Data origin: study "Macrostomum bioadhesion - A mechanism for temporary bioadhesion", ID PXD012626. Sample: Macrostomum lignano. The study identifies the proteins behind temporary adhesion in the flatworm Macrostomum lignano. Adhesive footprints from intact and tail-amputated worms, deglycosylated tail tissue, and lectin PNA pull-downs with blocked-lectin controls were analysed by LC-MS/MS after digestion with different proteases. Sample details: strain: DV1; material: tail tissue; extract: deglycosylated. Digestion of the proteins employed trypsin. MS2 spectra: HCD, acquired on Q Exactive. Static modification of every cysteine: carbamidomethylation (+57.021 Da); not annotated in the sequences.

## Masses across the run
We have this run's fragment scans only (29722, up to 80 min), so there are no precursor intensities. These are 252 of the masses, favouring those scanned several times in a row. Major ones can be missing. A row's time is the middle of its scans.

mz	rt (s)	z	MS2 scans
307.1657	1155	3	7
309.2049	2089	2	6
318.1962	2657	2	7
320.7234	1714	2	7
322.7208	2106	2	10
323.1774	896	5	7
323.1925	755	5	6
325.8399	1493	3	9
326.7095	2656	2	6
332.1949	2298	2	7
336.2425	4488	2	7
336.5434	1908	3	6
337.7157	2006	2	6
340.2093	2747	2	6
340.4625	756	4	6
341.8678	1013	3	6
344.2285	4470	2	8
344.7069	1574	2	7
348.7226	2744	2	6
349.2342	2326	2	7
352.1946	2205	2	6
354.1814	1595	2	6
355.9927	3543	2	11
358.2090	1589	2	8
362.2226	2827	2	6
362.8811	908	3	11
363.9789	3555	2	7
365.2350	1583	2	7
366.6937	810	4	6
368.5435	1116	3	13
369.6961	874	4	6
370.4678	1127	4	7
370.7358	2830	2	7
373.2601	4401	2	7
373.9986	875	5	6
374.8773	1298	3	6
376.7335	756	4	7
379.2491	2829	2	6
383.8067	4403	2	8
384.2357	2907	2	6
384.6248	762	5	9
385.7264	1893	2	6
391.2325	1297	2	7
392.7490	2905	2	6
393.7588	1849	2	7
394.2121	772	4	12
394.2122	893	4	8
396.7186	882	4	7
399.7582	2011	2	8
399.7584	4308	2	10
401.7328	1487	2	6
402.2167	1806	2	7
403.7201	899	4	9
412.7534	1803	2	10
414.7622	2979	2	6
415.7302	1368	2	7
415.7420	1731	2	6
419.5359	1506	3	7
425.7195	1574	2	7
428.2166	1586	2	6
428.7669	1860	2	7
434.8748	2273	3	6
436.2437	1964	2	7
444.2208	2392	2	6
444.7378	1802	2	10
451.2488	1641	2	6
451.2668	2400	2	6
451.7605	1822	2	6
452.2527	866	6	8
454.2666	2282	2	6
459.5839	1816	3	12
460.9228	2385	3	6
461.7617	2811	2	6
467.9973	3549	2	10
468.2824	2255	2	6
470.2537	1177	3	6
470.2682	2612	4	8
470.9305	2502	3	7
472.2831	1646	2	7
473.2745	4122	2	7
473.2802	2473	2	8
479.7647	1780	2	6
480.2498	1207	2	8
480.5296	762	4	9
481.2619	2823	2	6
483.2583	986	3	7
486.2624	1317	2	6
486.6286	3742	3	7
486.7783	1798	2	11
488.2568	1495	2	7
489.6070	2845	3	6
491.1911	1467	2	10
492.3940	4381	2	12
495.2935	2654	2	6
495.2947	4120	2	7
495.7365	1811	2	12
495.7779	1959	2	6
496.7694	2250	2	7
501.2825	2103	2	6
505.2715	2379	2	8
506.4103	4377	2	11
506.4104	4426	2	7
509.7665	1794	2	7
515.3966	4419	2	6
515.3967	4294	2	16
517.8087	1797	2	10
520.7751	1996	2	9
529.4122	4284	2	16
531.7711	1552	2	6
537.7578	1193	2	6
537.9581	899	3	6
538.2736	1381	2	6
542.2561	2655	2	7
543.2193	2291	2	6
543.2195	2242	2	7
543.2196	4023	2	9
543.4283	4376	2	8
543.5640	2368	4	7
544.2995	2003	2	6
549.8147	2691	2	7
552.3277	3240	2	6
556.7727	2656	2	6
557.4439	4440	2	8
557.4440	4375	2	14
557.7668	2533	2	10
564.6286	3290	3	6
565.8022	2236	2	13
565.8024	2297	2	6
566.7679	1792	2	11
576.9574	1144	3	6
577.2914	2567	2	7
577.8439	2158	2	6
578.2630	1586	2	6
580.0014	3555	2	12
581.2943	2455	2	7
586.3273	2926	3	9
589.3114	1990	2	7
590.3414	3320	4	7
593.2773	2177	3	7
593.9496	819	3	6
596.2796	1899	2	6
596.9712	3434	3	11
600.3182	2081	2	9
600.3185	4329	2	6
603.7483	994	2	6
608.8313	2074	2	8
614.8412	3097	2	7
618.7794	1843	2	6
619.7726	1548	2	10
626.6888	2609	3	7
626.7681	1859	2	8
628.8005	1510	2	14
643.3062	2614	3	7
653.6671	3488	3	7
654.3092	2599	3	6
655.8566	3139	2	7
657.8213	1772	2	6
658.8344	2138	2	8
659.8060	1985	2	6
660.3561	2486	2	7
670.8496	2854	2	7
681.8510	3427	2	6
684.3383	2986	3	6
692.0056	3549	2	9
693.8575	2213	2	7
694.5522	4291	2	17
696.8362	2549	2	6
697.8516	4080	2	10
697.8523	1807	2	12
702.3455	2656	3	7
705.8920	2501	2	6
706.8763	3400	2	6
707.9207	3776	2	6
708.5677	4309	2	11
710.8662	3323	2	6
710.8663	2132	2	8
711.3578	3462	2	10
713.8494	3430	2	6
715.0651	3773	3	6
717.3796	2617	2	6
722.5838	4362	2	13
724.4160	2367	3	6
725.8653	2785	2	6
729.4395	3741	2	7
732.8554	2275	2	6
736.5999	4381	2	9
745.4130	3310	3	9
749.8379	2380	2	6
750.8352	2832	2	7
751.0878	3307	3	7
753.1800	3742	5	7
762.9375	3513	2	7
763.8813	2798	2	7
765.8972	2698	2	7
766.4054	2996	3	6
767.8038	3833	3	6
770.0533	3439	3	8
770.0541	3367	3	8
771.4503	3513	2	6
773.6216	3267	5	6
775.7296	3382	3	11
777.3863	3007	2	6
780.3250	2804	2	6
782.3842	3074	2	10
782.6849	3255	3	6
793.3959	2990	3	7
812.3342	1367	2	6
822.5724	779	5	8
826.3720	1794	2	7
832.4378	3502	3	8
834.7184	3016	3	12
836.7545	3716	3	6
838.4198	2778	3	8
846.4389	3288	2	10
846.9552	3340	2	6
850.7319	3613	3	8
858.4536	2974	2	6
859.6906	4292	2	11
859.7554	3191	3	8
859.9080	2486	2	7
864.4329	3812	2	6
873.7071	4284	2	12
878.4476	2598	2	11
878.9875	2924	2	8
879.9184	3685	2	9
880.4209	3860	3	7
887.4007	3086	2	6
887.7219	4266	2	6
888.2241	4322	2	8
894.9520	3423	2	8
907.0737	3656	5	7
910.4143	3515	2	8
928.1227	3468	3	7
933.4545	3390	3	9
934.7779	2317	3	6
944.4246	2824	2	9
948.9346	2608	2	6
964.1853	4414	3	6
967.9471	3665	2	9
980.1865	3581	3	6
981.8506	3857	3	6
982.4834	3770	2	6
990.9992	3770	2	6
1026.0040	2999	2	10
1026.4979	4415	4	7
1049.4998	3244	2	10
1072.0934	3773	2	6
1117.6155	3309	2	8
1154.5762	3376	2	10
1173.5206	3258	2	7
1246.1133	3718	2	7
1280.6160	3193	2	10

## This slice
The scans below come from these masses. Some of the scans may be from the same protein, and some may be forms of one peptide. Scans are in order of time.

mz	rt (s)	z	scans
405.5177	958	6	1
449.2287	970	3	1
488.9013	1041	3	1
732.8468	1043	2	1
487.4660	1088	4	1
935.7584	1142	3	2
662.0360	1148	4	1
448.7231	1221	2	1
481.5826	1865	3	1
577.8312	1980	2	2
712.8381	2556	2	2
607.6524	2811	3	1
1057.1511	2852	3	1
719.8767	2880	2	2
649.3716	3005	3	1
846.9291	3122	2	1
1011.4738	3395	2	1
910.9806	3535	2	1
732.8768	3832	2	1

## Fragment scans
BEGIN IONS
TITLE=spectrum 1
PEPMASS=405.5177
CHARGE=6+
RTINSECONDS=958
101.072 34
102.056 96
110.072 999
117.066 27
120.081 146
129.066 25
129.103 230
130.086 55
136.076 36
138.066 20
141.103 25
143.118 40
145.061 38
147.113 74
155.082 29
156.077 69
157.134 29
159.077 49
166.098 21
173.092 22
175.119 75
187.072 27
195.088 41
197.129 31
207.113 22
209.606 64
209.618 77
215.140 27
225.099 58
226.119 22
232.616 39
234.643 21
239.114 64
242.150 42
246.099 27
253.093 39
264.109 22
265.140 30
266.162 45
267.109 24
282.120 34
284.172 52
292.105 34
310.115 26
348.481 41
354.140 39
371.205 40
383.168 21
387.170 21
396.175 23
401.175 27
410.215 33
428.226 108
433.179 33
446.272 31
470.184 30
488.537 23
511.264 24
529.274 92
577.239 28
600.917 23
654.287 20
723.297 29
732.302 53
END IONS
Best candidate: HTDKDGHHDASFDHEAVTGSHK
Confidence: secure, 99%
From: Reticulocalbin-3 (BOX15_Mlig024316g1, A0A267GP25)
Matched peaks: 102.056 (E immonium); 110.072 (H immonium); 117.066 (internal GS-CO); 120.081 (F immonium); 129.103 (y1-H2O); 130.086 (y1-NH3); 145.061 (internal GS); 147.113 (y1); 159.077 (internal AS); 187.072 (internal DA); 195.088 (internal GH); 225.099 (internal SH); 232.616 (b4-H2O²⁺); 239.114 (b2); 253.093 (internal HD); 264.109 (internal GSH-H2O); 265.140 (y5²⁺); 266.162 (y2-H2O); 267.109 (internal HE); 282.120 (internal GSH); 284.172 (y2); 310.115 (internal DGH); 348.481 (b9³⁺); 354.140 (b3); 371.205 (y3); 383.168 (internal TGSH); 387.170 (b7-H2O²⁺); 396.175 (b7²⁺); 401.175 (b11³⁺); 410.215 (y4-H2O); 428.226 (y4); 488.537 (b13³⁺); 511.264 (y5-H2O); 529.274 (y5); 577.239 (b15³⁺); 600.917 (b16³⁺); 654.287 (b6); 723.297 (b13-H2O²⁺); 732.302 (b13²⁺)

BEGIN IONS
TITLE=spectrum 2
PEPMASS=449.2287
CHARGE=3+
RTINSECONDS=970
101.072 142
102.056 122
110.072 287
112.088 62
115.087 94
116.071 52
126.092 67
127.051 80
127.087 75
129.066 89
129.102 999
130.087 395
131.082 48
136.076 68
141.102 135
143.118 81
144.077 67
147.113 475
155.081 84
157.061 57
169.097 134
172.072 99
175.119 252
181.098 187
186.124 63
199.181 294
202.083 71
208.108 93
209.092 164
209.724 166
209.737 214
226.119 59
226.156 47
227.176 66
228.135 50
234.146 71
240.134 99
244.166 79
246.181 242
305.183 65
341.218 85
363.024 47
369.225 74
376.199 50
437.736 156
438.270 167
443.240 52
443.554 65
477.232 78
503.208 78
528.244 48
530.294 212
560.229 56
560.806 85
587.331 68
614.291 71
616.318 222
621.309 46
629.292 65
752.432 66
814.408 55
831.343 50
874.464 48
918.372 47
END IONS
Best candidate: NGDGKLDRDEVK
Confidence: secure, 99%
From: Reticulocalbin-3 (BOX15_Mlig024316g1, A0A267GP25)
Matched peaks: 102.056 (E immonium); 112.088 (R-NH3 immonium); 129.102 (y1-H2O); 130.087 (y1-NH3); 144.077 (a2); 147.113 (y1); 172.072 (b2); 246.181 (y2); 437.736 (y7²⁺); 443.554 (precursor-NH3³⁺); 530.294 (y9²⁺); 616.318 (y11²⁺); 874.464 (y7)

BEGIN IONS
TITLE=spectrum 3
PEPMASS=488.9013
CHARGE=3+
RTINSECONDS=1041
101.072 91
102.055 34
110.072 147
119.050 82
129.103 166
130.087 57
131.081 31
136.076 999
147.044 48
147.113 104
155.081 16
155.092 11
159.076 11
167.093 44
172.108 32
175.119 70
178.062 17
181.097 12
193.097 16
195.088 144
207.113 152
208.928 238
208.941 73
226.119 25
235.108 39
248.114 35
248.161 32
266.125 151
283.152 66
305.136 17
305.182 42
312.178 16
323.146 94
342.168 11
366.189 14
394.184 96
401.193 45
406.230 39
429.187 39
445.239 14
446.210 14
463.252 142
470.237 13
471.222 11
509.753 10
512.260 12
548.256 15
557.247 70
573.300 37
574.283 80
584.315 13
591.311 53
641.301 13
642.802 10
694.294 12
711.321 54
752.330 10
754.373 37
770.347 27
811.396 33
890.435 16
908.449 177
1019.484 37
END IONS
Best candidate: YAGHQPGYQGTGTK
Confidence: secure, 99%
From: Uncharacterized protein (BOX15_Mlig011114g3, A0A267DSF9)
Matched peaks: 101.072 (Q immonium); 110.072 (H immonium); 129.103 (y1-H2O); 130.087 (y1-NH3); 131.081 (internal GT-CO); 136.076 (Y immonium); 147.113 (y1); 155.081 (internal PG); 159.076 (internal GT); 167.093 (internal GH-CO); 195.088 (internal GH); 207.113 (a2); 226.119 (internal QP); 235.108 (b2); 248.161 (y2); 266.125 (internal HQ); 305.182 (y3); 323.146 (internal GHQ); 394.184 (internal AGHQ); 401.193 (a4); 406.230 (y4); 429.187 (b4); 445.239 (y5-H2O); 446.210 (y9-NH3²⁺); 463.252 (y5); 509.753 (y10-H2O²⁺); 557.247 (b5); 573.300 (y6-H2O); 574.283 (y6-NH3); 591.311 (y6); 642.802 (y13-NH3²⁺); 694.294 (b7-NH3); 711.321 (b7); 754.373 (y7); 811.396 (y8); 890.435 (y9-H2O); 908.449 (y9); 1019.484 (y10-NH3)
Likely co-fragmented peptide: KAQQQIEEAEHR (3+), giving 175.119 (y1); 312.178 (y2); 512.260 (y4); 584.315 (b5); 641.301 (y5); 770.347 (y6)

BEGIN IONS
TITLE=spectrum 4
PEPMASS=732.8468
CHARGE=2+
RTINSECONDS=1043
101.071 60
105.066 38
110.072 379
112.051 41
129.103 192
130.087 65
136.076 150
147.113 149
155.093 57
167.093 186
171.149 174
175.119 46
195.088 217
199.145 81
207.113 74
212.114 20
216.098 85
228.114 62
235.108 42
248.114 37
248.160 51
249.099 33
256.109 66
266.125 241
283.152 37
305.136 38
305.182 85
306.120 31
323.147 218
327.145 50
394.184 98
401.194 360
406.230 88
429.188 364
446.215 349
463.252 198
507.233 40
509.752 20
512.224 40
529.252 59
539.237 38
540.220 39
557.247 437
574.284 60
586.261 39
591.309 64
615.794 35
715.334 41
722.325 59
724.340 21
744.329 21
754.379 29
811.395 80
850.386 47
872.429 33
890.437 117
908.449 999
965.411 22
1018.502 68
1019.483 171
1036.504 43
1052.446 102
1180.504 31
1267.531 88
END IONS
Same neutral mass as scan 3, in a different charge state and at about the same time. The peaks in common include that scan's y2, y3, y4, y5, y6, y7, y8 and y9.
Best candidate: YAGHQPGYQGTGTK
Confidence: secure, 99%
From: Uncharacterized protein (BOX15_Mlig011114g3, A0A267DSF9)
Matched peaks: 101.071 (Q immonium); 110.072 (H immonium); 129.103 (y1-H2O); 130.087 (y1-NH3); 136.076 (Y immonium); 147.113 (y1); 167.093 (internal GH-CO); 195.088 (internal GH); 207.113 (a2); 216.098 (internal GTG); 235.108 (b2); 248.160 (y2); 266.125 (internal HQ); 305.182 (y3); 323.147 (internal GHQ); 394.184 (internal AGHQ); 401.194 (a4); 406.230 (y4); 429.188 (b4); 446.215 (y9-NH3²⁺); 463.252 (y5); 509.752 (y10-H2O²⁺); 529.252 (a5); 539.237 (b5-H2O); 540.220 (b5-NH3); 557.247 (b5); 574.284 (y6-NH3); 591.309 (y6); 615.794 (y12²⁺); 724.340 (precursor-NH3²⁺); 754.379 (y7); 811.395 (y8); 890.437 (y9-H2O); 908.449 (y9); 1018.502 (y10-H2O); 1019.483 (y10-NH3); 1036.504 (y10)

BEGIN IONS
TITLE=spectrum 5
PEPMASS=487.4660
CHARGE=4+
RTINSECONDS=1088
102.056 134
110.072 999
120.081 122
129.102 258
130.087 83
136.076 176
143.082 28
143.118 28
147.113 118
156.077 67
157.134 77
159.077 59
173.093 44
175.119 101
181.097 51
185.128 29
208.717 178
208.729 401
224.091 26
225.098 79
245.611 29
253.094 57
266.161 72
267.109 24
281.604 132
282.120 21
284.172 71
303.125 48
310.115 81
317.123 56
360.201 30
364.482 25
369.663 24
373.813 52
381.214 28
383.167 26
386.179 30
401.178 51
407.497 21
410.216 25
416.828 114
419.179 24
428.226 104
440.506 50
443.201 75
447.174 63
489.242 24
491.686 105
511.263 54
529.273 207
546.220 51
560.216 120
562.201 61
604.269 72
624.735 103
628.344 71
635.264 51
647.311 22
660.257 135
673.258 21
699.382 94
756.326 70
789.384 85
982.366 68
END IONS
Against scan 1, the neutral mass is about 481.23 Da lighter. Shared peaks include that scan's y1, y2, y4 and y5. Shifted by that mass, divided by the ion's charge: scan 1's b13²⁺ to 491.686 (b9²⁺ here), b15³⁺ to 416.828 (b11³⁺ here), b16³⁺ to 440.506 (b12³⁺ here).
Best candidate: DGHHDASFDHEAVTGSHK
Confidence: secure, 99%
From: Reticulocalbin-3 (BOX15_Mlig024316g1, A0A267GP25)
Matched peaks: 102.056 (E immonium); 110.072 (H immonium); 120.081 (F immonium); 129.102 (y1-H2O); 130.087 (y1-NH3); 147.113 (y1); 159.077 (internal AS); 224.091 (b4²⁺); 225.098 (internal SH); 253.094 (internal HD); 266.161 (y2-H2O); 267.109 (internal HE); 281.604 (b5²⁺); 282.120 (a3); 284.172 (y2); 310.115 (b3); 317.123 (b6²⁺); 373.813 (b10³⁺); 383.167 (internal TGSH); 410.216 (y4-H2O); 416.828 (b11³⁺); 419.179 (a4); 428.226 (y4); 440.506 (b12³⁺); 447.174 (b4); 491.686 (b9²⁺); 511.263 (y5-H2O); 529.273 (y5); 560.216 (b10²⁺); 562.201 (b5); 624.735 (b11²⁺); 628.344 (y6); 660.257 (b12²⁺); 699.382 (y7); 982.366 (b9)

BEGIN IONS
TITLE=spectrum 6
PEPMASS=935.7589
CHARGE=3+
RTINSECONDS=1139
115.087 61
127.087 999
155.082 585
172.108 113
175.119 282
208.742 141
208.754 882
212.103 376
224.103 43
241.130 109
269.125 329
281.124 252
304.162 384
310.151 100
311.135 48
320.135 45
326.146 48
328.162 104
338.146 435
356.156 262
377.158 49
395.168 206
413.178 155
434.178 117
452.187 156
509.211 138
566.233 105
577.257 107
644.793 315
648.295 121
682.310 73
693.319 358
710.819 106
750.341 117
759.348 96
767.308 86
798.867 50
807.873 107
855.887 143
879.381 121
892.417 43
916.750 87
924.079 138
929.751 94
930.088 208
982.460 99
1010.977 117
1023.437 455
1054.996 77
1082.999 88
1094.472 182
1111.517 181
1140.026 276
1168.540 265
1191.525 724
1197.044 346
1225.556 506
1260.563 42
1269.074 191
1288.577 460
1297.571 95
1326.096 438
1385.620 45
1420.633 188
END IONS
Best candidate: GPGGSGGGGGGSGPRPGGGGPPPASGGSSAGSEER
Confidence: secure, 99%
From: Glycerophosphocholine phosphodiesterase (A0A1I8I7K7)
Matched peaks: 127.087 (a2); 155.082 (b2); 175.119 (y1); 212.103 (b3); 241.130 (a4); 269.125 (b4); 304.162 (y2); 326.146 (internal PGGGG); 328.162 (a5); 338.146 (b5-H2O); 356.156 (b5); 395.168 (b6-H2O); 413.178 (b6); 452.187 (b7-H2O); 509.211 (b8-H2O); 566.233 (b9-H2O); 577.257 (y5); 644.793 (y14²⁺); 648.295 (y6); 682.310 (b19²⁺); 693.319 (y15²⁺); 710.819 (b20²⁺); 750.341 (y17²⁺); 759.348 (b21²⁺); 767.308 (b12-H2O); 798.867 (b22-H2O²⁺); 807.873 (b22²⁺); 855.887 (y20²⁺); 879.381 (y9); 916.750 (y34³⁺); 929.751 (precursor-H2O³⁺); 930.088 (precursor-NH3³⁺); 982.460 (y22²⁺); 1010.977 (y23²⁺); 1023.437 (y11); 1082.999 (y25²⁺); 1094.472 (y12); 1111.517 (y26²⁺); 1140.026 (y27²⁺); 1168.540 (y28²⁺); 1191.525 (y13); 1197.044 (y29²⁺); 1225.556 (y30²⁺); 1260.563 (y31-NH3²⁺); 1269.074 (y31²⁺); 1288.577 (y14); 1326.096 (y33²⁺); 1385.620 (y15); 1420.633 (b20)

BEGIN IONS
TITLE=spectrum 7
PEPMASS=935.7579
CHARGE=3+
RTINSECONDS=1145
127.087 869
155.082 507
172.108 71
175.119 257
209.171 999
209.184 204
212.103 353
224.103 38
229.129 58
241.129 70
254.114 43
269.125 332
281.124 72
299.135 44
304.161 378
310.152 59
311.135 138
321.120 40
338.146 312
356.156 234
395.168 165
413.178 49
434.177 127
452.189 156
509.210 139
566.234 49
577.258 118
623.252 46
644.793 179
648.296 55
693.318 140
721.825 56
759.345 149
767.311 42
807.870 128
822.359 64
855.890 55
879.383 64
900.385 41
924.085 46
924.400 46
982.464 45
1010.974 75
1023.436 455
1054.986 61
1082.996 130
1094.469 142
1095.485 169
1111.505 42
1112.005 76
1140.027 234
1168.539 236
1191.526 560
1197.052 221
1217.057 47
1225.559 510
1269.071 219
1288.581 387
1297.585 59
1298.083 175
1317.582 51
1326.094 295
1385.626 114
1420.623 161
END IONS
Same precursor as scan 6 and at about the same time. The peaks in common include scan 6's y25²⁺, y26²⁺, y27²⁺, y28²⁺, y29²⁺, y30²⁺, y31²⁺ and y33²⁺.
Best candidate: GPGGSGGGGGGSGPRPGGGGPPPASGGSSAGSEER
Confidence: secure, 99%
From: Glycerophosphocholine phosphodiesterase (A0A1I8I7K7)
Matched peaks: 127.087 (a2); 155.082 (b2); 175.119 (y1); 212.103 (b3); 241.129 (a4); 269.125 (b4); 299.135 (internal PGGS); 304.161 (y2); 338.146 (b5-H2O); 356.156 (b5); 395.168 (b6-H2O); 413.178 (b6); 452.189 (b7-H2O); 509.210 (b8-H2O); 566.234 (b9-H2O); 577.258 (y5); 623.252 (b10-H2O); 644.793 (y14²⁺); 648.296 (y6); 693.318 (y15²⁺); 721.825 (y16²⁺); 759.345 (b21²⁺); 767.311 (b12-H2O); 807.870 (b22²⁺); 822.359 (y8); 855.890 (y20²⁺); 879.383 (y9); 982.464 (y22²⁺); 1010.974 (y23²⁺); 1023.436 (y11); 1082.996 (y25²⁺); 1094.469 (y12); 1095.485 (b15); 1111.505 (y26²⁺); 1112.005 (y26²⁺ M+1); 1140.027 (y27²⁺); 1168.539 (y28²⁺); 1191.526 (y13); 1197.052 (y29²⁺); 1225.559 (y30²⁺); 1269.071 (y31²⁺); 1288.581 (y14); 1297.585 (y32²⁺); 1298.083 (y32²⁺ M+1); 1317.582 (y33-NH3²⁺); 1326.094 (y33²⁺); 1385.626 (y15); 1420.623 (b20)

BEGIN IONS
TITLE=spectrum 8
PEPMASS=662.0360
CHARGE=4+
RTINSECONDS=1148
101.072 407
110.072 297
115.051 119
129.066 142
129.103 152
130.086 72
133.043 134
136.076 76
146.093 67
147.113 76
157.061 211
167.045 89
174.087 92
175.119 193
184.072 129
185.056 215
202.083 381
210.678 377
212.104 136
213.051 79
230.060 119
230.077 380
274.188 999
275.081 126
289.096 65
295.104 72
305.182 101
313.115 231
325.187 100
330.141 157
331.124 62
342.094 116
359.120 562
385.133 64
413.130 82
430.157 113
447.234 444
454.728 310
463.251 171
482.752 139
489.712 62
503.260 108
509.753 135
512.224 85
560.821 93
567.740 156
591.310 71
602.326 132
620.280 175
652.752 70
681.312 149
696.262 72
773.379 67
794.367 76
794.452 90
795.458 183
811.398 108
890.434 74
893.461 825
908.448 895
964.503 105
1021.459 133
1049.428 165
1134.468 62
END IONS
Best candidate: SNQCNPNNEHYGGHQPGYQGTGTK
Confidence: probable, 90%
From: a variant or close relative of Uncharacterized protein (BOX15_Mlig011114g3, A0A267DSF9)
Matched peaks: 101.072 (Q immonium); 110.072 (H immonium); 129.103 (y1-H2O); 130.086 (y1-NH3); 133.043 (C(cam) immonium); 136.076 (Y immonium); 147.113 (y1); 174.087 (a2); 184.072 (b2-H2O); 185.056 (b2-NH3); 202.083 (b2); 305.182 (y3); 313.115 (b3-NH3); 330.141 (b3); 454.728 (y9²⁺); 463.251 (y5); 509.753 (y10-H2O²⁺); 591.310 (y6); 681.312 (y19³⁺); 794.367 (y15²⁺); 811.398 (y8); 890.434 (y9-H2O); 908.448 (y9); 1021.459 (y19²⁺)

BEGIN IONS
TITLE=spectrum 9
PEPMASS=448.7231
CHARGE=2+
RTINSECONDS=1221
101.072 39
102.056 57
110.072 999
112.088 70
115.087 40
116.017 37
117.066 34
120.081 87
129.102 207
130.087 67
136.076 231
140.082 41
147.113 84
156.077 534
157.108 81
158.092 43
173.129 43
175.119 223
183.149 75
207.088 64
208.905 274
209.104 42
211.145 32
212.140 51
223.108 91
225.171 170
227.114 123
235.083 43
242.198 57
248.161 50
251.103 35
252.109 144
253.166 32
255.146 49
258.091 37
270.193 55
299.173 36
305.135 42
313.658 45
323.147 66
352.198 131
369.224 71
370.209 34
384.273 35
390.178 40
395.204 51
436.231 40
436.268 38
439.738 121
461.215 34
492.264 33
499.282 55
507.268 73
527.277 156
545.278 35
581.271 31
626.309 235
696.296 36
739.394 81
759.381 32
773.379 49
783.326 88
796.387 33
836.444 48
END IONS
Best candidate: HNALAYAH
Confidence: secure, 99%
From: Gelsolin (A0A1I8GIF7)
Matched peaks: 110.072 (H immonium); 136.076 (Y immonium); 156.077 (y1); 209.104 (y2-H2O); 227.114 (y2); 235.083 (b2-NH3); 252.109 (b2); 299.173 (internal NAL); 305.135 (b3-H2O); 323.147 (b3); 370.209 (internal NALA); 390.178 (y3); 436.231 (b4); 461.215 (y4); 507.268 (b5); 759.381 (y7)

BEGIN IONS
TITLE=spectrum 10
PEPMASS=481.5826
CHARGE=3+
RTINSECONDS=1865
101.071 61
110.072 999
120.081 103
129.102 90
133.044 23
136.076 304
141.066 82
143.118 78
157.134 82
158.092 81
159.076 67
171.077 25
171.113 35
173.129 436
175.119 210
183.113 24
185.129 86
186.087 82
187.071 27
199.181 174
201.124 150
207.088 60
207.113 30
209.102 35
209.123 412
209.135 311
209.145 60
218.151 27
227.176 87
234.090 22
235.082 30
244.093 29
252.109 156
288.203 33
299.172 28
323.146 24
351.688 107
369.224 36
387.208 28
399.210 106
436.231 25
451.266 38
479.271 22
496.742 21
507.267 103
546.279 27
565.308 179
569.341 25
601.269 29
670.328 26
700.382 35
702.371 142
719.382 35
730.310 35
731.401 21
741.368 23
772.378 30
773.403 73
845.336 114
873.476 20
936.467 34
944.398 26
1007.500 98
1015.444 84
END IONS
Against scan 9, the neutral mass is about 546.29 Da heavier. The peaks in common include that scan's b2, b3, b4 and b5. Moved by the same mass: scan 9's y1 to 702.371 (y5 here), y2 to 773.403 (y6 here), y3 to 936.467 (y7 here), y4 to 1007.500 (y8 here).
Best candidate: HNALAYAHNYLR
Confidence: secure, 99%
From: Gelsolin (A0A1I8GIF7)
Matched peaks: 110.072 (H immonium); 136.076 (Y immonium); 157.134 (internal AL-CO); 158.092 (y1-NH3); 175.119 (y1); 185.129 (internal AL); 186.087 (internal NA); 209.102 (internal AH); 235.082 (b2-NH3); 252.109 (b2); 288.203 (y2); 299.172 (internal NAL); 323.146 (b3); 351.688 (y5²⁺); 387.208 (y6²⁺); 436.231 (b4); 451.266 (y3); 479.271 (a5); 496.742 (b9²⁺); 507.267 (b5); 565.308 (y4); 670.328 (b6); 702.371 (y5); 741.368 (b7); 773.403 (y6); 936.467 (y7); 1007.500 (y8)

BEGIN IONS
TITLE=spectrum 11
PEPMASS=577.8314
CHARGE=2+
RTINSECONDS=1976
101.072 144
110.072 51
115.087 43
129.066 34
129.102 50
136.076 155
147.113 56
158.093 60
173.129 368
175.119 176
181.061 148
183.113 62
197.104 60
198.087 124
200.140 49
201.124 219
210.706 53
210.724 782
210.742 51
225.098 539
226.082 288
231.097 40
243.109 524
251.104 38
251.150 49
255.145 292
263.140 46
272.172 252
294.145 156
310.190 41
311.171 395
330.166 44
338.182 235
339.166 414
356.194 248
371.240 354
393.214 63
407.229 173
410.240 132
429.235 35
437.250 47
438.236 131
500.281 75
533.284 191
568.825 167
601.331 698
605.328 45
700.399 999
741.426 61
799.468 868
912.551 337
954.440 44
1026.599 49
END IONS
Best candidate: QNIVVTEVPR
Confidence: secure, 99%
From: Gelsolin (A0A1I8GIF7)
Matched peaks: 101.072 (a1); 158.093 (y1-NH3); 173.129 (internal VT-CO); 175.119 (y1); 183.113 (internal VT-H2O); 201.124 (internal VT); 225.098 (b2-H2O); 226.082 (b2-NH3); 231.097 (internal TE); 243.109 (b2); 255.145 (y2-NH3); 272.172 (y2); 330.166 (internal VTE); 338.182 (b3-H2O); 339.166 (b3-NH3); 356.194 (b3); 371.240 (y3); 429.235 (internal VVTE); 437.250 (b4-H2O); 438.236 (b4-NH3); 500.281 (y4); 568.825 (precursor-H2O²⁺); 601.331 (y5); 700.399 (y6); 799.468 (y7); 912.551 (y8); 1026.599 (y9)

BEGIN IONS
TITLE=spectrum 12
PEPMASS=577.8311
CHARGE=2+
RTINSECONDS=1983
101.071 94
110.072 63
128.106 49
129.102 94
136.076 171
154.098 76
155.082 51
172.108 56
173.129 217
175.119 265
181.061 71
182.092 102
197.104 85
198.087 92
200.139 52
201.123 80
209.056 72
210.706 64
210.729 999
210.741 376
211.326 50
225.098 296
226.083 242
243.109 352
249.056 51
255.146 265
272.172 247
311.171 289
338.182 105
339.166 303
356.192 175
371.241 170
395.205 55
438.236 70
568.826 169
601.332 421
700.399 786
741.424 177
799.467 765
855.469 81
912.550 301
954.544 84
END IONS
The same precursor as scan 11 and at about the same time. Shared peaks include that scan's b3, y1, y2, y3, y5, y6, y7 and y8.
Best candidate: QNIVVTEVPR
Confidence: secure, 99%
From: Gelsolin (A0A1I8GIF7)
Matched peaks: 101.071 (a1); 173.129 (internal VT-CO); 175.119 (y1); 201.123 (internal VT); 225.098 (b2-H2O); 226.083 (b2-NH3); 243.109 (b2); 255.146 (y2-NH3); 272.172 (y2); 338.182 (b3-H2O); 339.166 (b3-NH3); 356.192 (b3); 371.241 (y3); 438.236 (b4-NH3); 568.826 (precursor-H2O²⁺); 601.332 (y5); 700.399 (y6); 799.467 (y7); 912.550 (y8)

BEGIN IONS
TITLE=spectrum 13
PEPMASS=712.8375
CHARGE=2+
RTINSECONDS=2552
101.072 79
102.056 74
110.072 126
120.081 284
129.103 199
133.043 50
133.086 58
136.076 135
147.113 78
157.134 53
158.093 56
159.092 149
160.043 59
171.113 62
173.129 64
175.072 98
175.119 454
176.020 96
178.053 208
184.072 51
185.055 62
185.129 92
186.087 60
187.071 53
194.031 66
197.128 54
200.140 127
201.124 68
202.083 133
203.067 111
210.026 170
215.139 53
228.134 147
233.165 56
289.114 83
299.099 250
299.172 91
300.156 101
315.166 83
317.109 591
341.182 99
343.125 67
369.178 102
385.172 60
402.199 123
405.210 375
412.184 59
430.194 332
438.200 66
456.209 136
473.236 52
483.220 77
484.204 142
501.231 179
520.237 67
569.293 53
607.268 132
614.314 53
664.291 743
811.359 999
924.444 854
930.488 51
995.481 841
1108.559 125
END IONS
Best candidate: DSNLALFGSDTER
Confidence: secure, 99%
From: Gelsolin (A0A1I8GIF7)
Matched peaks: 102.056 (E immonium); 120.081 (F immonium); 157.134 (internal LA-CO); 158.093 (y1-NH3); 175.072 (a2); 175.119 (y1); 184.072 (internal SN-H2O); 185.055 (b2-H2O); 185.129 (internal LA); 200.140 (internal NL-CO); 202.083 (internal SN); 203.067 (b2); 228.134 (internal NL); 289.114 (a3); 299.099 (b3-H2O); 299.172 (internal NLA); 315.166 (internal SNL); 317.109 (b3); 402.199 (a4); 405.210 (y3); 412.184 (b4-H2O); 430.194 (b4); 473.236 (a5); 483.220 (b5-H2O); 484.204 (b5-NH3); 501.231 (b5); 520.237 (y4); 607.268 (y5); 614.314 (b6); 664.291 (y6); 811.359 (y7); 924.444 (y8); 995.481 (y9); 1108.559 (y10)

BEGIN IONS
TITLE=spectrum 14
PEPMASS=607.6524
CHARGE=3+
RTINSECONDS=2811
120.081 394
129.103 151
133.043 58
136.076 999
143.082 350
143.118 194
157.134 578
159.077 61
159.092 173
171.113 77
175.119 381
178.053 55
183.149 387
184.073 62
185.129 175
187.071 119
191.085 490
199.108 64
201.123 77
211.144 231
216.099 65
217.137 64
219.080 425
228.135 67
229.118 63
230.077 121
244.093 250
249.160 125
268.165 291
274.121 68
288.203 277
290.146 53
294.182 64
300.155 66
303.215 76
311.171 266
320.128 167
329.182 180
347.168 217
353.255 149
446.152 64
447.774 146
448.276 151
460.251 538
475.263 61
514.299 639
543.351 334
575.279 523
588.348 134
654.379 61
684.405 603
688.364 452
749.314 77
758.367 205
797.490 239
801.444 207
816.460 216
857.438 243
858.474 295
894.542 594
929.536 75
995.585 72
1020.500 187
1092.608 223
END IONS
Best candidate: KALDNTDVYILDLGDR
Confidence: secure, 99%
From: Gelsolin (A0A1I8GIF7)
Matched peaks: 136.076 (Y immonium); 175.119 (y1); 290.146 (y2); 300.155 (internal ALD); 347.168 (y3); 446.152 (internal DNTD); 460.251 (y4); 575.279 (y5); 688.364 (y6); 758.367 (b7); 801.444 (y7); 857.438 (b8); 1020.500 (b9)

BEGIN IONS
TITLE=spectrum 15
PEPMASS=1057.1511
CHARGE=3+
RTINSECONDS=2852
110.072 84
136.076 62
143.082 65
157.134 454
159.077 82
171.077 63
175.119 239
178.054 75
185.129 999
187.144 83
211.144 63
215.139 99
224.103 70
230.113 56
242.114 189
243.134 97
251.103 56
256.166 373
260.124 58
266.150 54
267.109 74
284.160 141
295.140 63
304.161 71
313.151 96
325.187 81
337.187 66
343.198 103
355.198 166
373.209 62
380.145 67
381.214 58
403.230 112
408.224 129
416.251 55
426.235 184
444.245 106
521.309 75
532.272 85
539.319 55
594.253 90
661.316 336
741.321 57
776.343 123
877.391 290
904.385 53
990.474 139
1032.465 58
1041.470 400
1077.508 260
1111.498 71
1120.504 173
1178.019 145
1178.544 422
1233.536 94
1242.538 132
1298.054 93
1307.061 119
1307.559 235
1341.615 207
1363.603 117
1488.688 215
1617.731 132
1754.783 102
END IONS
Best candidate: LAASTLEEDGTPTEHEFYTSLTDEEVER
Confidence: secure, 99%
From: Gelsolin (A0A1I8GIF7)
Matched peaks: 110.072 (H immonium); 136.076 (Y immonium); 143.082 (internal AA); 157.134 (a2); 159.077 (internal AS); 175.119 (y1); 185.129 (b2); 187.144 (internal TL-CO); 215.139 (internal TL); 230.113 (internal AAS); 242.114 (internal AST-H2O); 243.134 (internal LE); 256.166 (b3); 260.124 (internal AST); 267.109 (internal EH); 304.161 (y2); 325.187 (b4-H2O); 343.198 (b4); 373.209 (internal ASTL); 403.230 (y3); 416.251 (a5); 426.235 (b5-H2O); 444.245 (b5); 532.272 (y4); 539.319 (b6-H2O); 594.253 (internal PTEHE); 661.316 (y5); 741.321 (internal PTEHEF); 776.343 (y6); 877.391 (y7); 990.474 (y8); 1032.465 (y17-H2O²⁺); 1041.470 (y17²⁺); 1077.508 (y9); 1111.498 (y19-H2O²⁺); 1120.504 (y19²⁺); 1178.019 (y20²⁺); 1178.544 (y10); 1233.536 (y21-H2O²⁺); 1242.538 (y21²⁺); 1298.054 (y22-H2O²⁺); 1307.061 (y22²⁺); 1307.559 (y22²⁺ M+1); 1341.615 (y11); 1363.603 (y23²⁺); 1488.688 (y12); 1617.731 (y13); 1754.783 (y14)

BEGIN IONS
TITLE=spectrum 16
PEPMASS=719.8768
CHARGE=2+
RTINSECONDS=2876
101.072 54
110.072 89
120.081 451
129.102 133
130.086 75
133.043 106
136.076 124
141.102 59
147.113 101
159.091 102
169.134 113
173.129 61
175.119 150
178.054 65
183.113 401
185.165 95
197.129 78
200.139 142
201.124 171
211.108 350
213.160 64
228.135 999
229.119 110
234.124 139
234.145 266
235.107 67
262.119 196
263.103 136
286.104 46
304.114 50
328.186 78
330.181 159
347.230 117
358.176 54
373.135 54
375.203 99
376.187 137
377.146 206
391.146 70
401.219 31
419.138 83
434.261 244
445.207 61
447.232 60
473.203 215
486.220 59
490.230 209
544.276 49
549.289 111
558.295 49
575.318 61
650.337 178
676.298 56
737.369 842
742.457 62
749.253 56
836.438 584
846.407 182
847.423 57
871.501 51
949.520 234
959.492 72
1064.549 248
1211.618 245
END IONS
Best candidate: LNFDLVSTDSLSK
Confidence: secure, 99%
From: Gelsolin (A0A1I8GIF7)
Matched peaks: 120.081 (F immonium); 129.102 (y1-H2O); 130.086 (y1-NH3); 147.113 (y1); 173.129 (internal SL-CO); 183.113 (internal SL-H2O); 185.165 (internal LV-CO); 200.139 (a2); 201.124 (internal SL); 211.108 (b2-NH3); 213.160 (internal LV); 228.135 (b2); 229.119 (internal DL); 234.124 (internal NF-CO); 234.145 (y2); 235.107 (internal FD-CO); 262.119 (internal NF); 263.103 (internal FD); 286.104 (internal STD-H2O); 304.114 (internal STD); 328.186 (internal DLV); 347.230 (y3); 358.176 (b3-NH3); 375.203 (b3); 376.187 (internal FDL); 377.146 (internal NFD); 391.146 (internal STDS); 434.261 (y4); 473.203 (b4-NH3); 490.230 (b4); 549.289 (y5); 650.337 (y6); 737.369 (y7); 836.438 (y8); 949.520 (y9); 1064.549 (y10); 1211.618 (y11)
Likely co-fragmented peptide: VMDQAMVVGAPVIGLNDSGGAR (3+), giving 175.119 (y1); 447.232 (y5); 676.298 (y7); 846.407 (y9); 959.492 (y10)

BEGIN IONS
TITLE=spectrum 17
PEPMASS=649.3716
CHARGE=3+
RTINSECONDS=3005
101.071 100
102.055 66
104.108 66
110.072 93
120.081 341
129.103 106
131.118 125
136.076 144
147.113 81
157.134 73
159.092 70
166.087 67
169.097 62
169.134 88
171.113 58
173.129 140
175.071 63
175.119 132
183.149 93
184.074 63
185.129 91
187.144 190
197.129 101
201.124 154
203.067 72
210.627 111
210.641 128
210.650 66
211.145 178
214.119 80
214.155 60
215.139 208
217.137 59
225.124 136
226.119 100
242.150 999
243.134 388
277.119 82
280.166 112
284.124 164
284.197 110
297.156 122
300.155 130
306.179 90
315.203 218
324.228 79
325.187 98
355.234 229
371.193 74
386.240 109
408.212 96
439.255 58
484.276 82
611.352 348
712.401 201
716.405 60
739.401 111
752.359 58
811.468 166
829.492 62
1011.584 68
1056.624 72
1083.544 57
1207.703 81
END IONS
Best candidate: DSVNPLLPVTVVTPQAPAK
Confidence: secure, 99%
From: Gelsolin (A0A1I8GIF7)
Matched peaks: 101.071 (Q immonium); 129.103 (y1-H2O); 147.113 (y1); 175.071 (a2); 201.124 (y2-NH3); 203.067 (b2); 284.124 (b3-H2O); 297.156 (internal PQA); 306.179 (y6²⁺); 315.203 (y3); 324.228 (internal PLL); 325.187 (internal NPL); 386.240 (y4); 611.352 (y6); 712.401 (y7); 739.401 (b7); 811.468 (y8); 1011.584 (y10); 1207.703 (y12)

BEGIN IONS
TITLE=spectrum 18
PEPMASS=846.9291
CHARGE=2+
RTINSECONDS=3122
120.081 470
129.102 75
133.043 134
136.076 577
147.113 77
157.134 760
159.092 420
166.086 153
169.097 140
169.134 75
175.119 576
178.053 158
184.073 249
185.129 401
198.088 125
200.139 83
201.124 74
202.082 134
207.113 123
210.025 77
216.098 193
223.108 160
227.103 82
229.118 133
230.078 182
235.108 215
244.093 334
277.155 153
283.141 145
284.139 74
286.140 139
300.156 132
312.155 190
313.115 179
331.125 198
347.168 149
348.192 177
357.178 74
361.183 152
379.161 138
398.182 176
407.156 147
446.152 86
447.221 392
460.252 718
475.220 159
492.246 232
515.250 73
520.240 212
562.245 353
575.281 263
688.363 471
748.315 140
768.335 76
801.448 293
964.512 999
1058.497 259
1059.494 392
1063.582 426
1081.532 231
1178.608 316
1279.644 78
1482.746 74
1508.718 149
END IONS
Against scan 14, the neutral mass is about 128.09 Da lighter. The peaks in common include that scan's y1, y3, y4, y5, y6 and y7.
Best candidate: ALDNTDVYILDLGDR
Confidence: secure, 99%
From: Gelsolin (A0A1I8GIF7)
Matched peaks: 136.076 (Y immonium); 157.134 (a2); 175.119 (y1); 185.129 (b2); 198.088 (internal NT-H2O); 201.124 (internal LD-CO); 202.082 (internal DN-CO); 216.098 (internal NT); 229.118 (internal LD); 230.078 (internal DN); 277.155 (internal YI); 286.140 (internal DLG); 300.156 (b3); 313.115 (internal DNT-H2O); 331.125 (internal DNT); 347.168 (y3); 446.152 (internal DNTD); 460.252 (y4); 515.250 (b5); 575.281 (y5); 688.363 (y6); 801.448 (y7); 964.512 (y8); 1063.582 (y9); 1178.608 (y10); 1279.644 (y11); 1508.718 (y13)

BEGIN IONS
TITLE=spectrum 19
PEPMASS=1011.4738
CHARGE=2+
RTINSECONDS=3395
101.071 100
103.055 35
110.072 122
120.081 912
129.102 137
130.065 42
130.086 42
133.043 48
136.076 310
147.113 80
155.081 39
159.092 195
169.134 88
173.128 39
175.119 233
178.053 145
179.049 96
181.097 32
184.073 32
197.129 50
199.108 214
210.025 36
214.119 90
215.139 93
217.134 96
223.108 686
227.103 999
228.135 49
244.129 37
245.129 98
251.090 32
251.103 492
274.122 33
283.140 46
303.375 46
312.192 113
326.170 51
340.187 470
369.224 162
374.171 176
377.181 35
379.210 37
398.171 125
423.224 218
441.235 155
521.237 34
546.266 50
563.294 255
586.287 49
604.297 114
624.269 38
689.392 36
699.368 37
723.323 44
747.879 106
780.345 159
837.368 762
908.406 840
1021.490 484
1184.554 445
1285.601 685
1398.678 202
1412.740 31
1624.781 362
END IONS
Best candidate: SYFPEITYLAGGCPSGFR
Confidence: secure, 99%
From: Gelsolin (A0A1I8GIF7)
Matched peaks: 120.081 (F immonium); 133.043 (C(cam) immonium); 136.076 (Y immonium); 175.119 (y1); 197.129 (internal IT-H2O); 199.108 (internal PE-CO); 215.139 (internal IT); 217.134 (internal FP-CO); 223.108 (a2); 227.103 (internal PE); 245.129 (internal FP); 251.103 (b2); 340.187 (internal PEI); 374.171 (internal FPE); 379.210 (y3); 398.171 (b3); 441.235 (internal PEIT); 546.266 (y5-NH3); 563.294 (y5); 604.297 (internal PEITY); 624.269 (b5); 723.323 (y6); 780.345 (y7); 837.368 (y8); 908.406 (y9); 1021.490 (y10); 1184.554 (y11); 1285.601 (y12); 1398.678 (y13); 1624.781 (y15)

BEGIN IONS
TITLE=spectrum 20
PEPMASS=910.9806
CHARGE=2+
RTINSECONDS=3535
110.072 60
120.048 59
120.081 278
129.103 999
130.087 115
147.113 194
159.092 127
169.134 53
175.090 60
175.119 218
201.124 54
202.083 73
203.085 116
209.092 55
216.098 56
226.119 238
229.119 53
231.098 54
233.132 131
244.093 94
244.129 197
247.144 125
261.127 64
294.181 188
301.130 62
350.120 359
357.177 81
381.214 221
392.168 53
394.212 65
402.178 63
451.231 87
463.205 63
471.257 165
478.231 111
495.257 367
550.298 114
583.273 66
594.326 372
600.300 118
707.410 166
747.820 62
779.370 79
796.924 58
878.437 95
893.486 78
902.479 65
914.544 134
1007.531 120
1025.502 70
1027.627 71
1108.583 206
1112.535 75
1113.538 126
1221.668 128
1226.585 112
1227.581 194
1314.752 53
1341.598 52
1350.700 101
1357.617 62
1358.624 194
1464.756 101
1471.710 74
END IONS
Best candidate: IDKNELTNWIVNSFK
Confidence: secure, 99%
From: Reticulocalbin-3 (BOX15_Mlig024316g1, A0A267GP25)
Matched peaks: 120.081 (F immonium); 129.103 (y1-H2O); 130.087 (y1-NH3); 147.113 (y1); 159.092 (W immonium); 201.124 (a2); 202.083 (internal NS); 216.098 (internal TN); 229.119 (b2); 244.093 (internal NE); 244.129 (internal DK); 294.181 (y2); 301.130 (internal NW); 357.177 (internal NEL); 381.214 (y3); 402.178 (internal TNW); 471.257 (b4); 478.231 (y4-NH3); 495.257 (y4); 583.273 (b5-NH3); 594.326 (y5); 600.300 (b5); 707.410 (y6); 796.924 (y13²⁺); 893.486 (y7); 1007.531 (y8); 1108.583 (y9); 1221.668 (y10); 1350.700 (y11); 1464.756 (y12)
Likely co-fragmented peptide: AMM[Oxidation]IMNSFVNDVFER (2+), giving 175.119 (y1); 203.085 (b2); 350.120 (b3); 451.231 (y3); 463.205 (b4); 550.298 (y4); 779.370 (y6); 878.437 (y7); 1025.502 (y8); 1112.535 (y9); 1226.585 (y10); 1357.617 (y11)

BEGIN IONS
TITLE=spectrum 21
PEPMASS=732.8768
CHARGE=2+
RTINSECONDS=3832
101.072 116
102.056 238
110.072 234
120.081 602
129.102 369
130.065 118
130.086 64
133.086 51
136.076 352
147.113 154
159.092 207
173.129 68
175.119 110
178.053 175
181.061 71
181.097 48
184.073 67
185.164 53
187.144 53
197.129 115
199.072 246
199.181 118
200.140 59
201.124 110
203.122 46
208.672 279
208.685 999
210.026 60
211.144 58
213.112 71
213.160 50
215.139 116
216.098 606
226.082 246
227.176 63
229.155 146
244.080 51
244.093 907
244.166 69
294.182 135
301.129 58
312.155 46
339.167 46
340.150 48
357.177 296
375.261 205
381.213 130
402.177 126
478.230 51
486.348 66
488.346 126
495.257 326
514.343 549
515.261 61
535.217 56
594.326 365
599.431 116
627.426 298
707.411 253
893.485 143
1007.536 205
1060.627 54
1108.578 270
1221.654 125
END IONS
Compared with scan 20, the neutral mass is about 356.21 Da lighter. Recurring here: scan 20's y3, y4, y5, y6, y7, y8, y9 and y10. Moved by the same mass: that scan's b5 to 244.093 (b2 here).
Best candidate: NELTNWIVNSFK
Confidence: secure, 99%
From: Reticulocalbin-3 (BOX15_Mlig024316g1, A0A267GP25)
Matched peaks: 102.056 (E immonium); 120.081 (F immonium); 129.102 (y1-H2O); 130.086 (y1-NH3); 147.113 (y1); 159.092 (W immonium); 185.164 (internal IV-CO); 187.144 (internal LT-CO); 197.129 (internal LT-H2O); 213.160 (internal IV); 215.139 (internal LT); 216.098 (a2); 226.082 (b2-H2O); 244.093 (b2); 294.182 (y2); 301.129 (internal NW); 339.167 (b3-H2O); 340.150 (b3-NH3); 357.177 (b3); 381.213 (y3); 402.177 (internal TNW); 478.230 (y4-NH3); 495.257 (y4); 515.261 (internal LTNW); 594.326 (y5); 707.411 (y6); 893.485 (y7); 1007.536 (y8); 1108.578 (y9); 1221.654 (y10)

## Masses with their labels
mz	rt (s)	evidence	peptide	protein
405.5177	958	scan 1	HTDKDGHHDASFDHEAVTGSHK	Reticulocalbin-3 (A0A267GP25)
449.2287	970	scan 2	NGDGKLDRDEVK	Reticulocalbin-3 (A0A267GP25)
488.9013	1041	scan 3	YAGHQPGYQGTGTK	Uncharacterized protein (A0A267DSF9)
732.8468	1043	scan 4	YAGHQPGYQGTGTK	Uncharacterized protein (A0A267DSF9)
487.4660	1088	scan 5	DGHHDASFDHEAVTGSHK	Reticulocalbin-3 (A0A267GP25)
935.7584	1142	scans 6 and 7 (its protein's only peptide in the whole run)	GPGGSGGGGGGSGPRPGGGGPPPASGGSSAGSEER	Glycerophosphocholine phosphodiesterase (A0A1I8I7K7) (rests on one peptide)
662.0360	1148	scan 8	SNQCNPNNEHYGGHQPGYQGTGTK	a variant or close relative of Uncharacterized protein (A0A267DSF9)
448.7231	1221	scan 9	HNALAYAH	Gelsolin (A0A1I8GIF7)
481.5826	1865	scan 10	HNALAYAHNYLR	Gelsolin (A0A1I8GIF7)
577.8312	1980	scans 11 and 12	QNIVVTEVPR	Gelsolin (A0A1I8GIF7)
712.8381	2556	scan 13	DSNLALFGSDTER	Gelsolin (A0A1I8GIF7)
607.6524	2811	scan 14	KALDNTDVYILDLGDR	Gelsolin (A0A1I8GIF7)
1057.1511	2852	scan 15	LAASTLEEDGTPTEHEFYTSLTDEEVER	Gelsolin (A0A1I8GIF7)
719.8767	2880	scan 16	LNFDLVSTDSLSK	Gelsolin (A0A1I8GIF7)
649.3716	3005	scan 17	DSVNPLLPVTVVTPQAPAK	Gelsolin (A0A1I8GIF7)
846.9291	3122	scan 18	ALDNTDVYILDLGDR	Gelsolin (A0A1I8GIF7)
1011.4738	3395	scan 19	SYFPEITYLAGGCPSGFR	Gelsolin (A0A1I8GIF7)
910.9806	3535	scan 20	IDKNELTNWIVNSFK	Reticulocalbin-3 (A0A267GP25)
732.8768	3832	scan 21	NELTNWIVNSFK	Reticulocalbin-3 (A0A267GP25)

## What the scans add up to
- Scans 1, 2, 5, 20 and 21: 5 peptides of Reticulocalbin-3 (BOX15_Mlig024316g1, A0A267GP25). These scans cover residues 39-60, 92-106 and 247-258 of its 320 residues.
- Scans 3, 4 and 8: 2 peptides of Uncharacterized protein (BOX15_Mlig011114g3, A0A267DSF9) or of its close relatives.
- Scans 9, 10, 11, 12, 13, 14, 15, 16, 17, 18 and 19: 10 peptides of Gelsolin (A0A1I8GIF7). These scans cover residues 11-23, 137-154, 173-182, 185-200, 232-259, 283-295 and 326-356 of its 365 residues.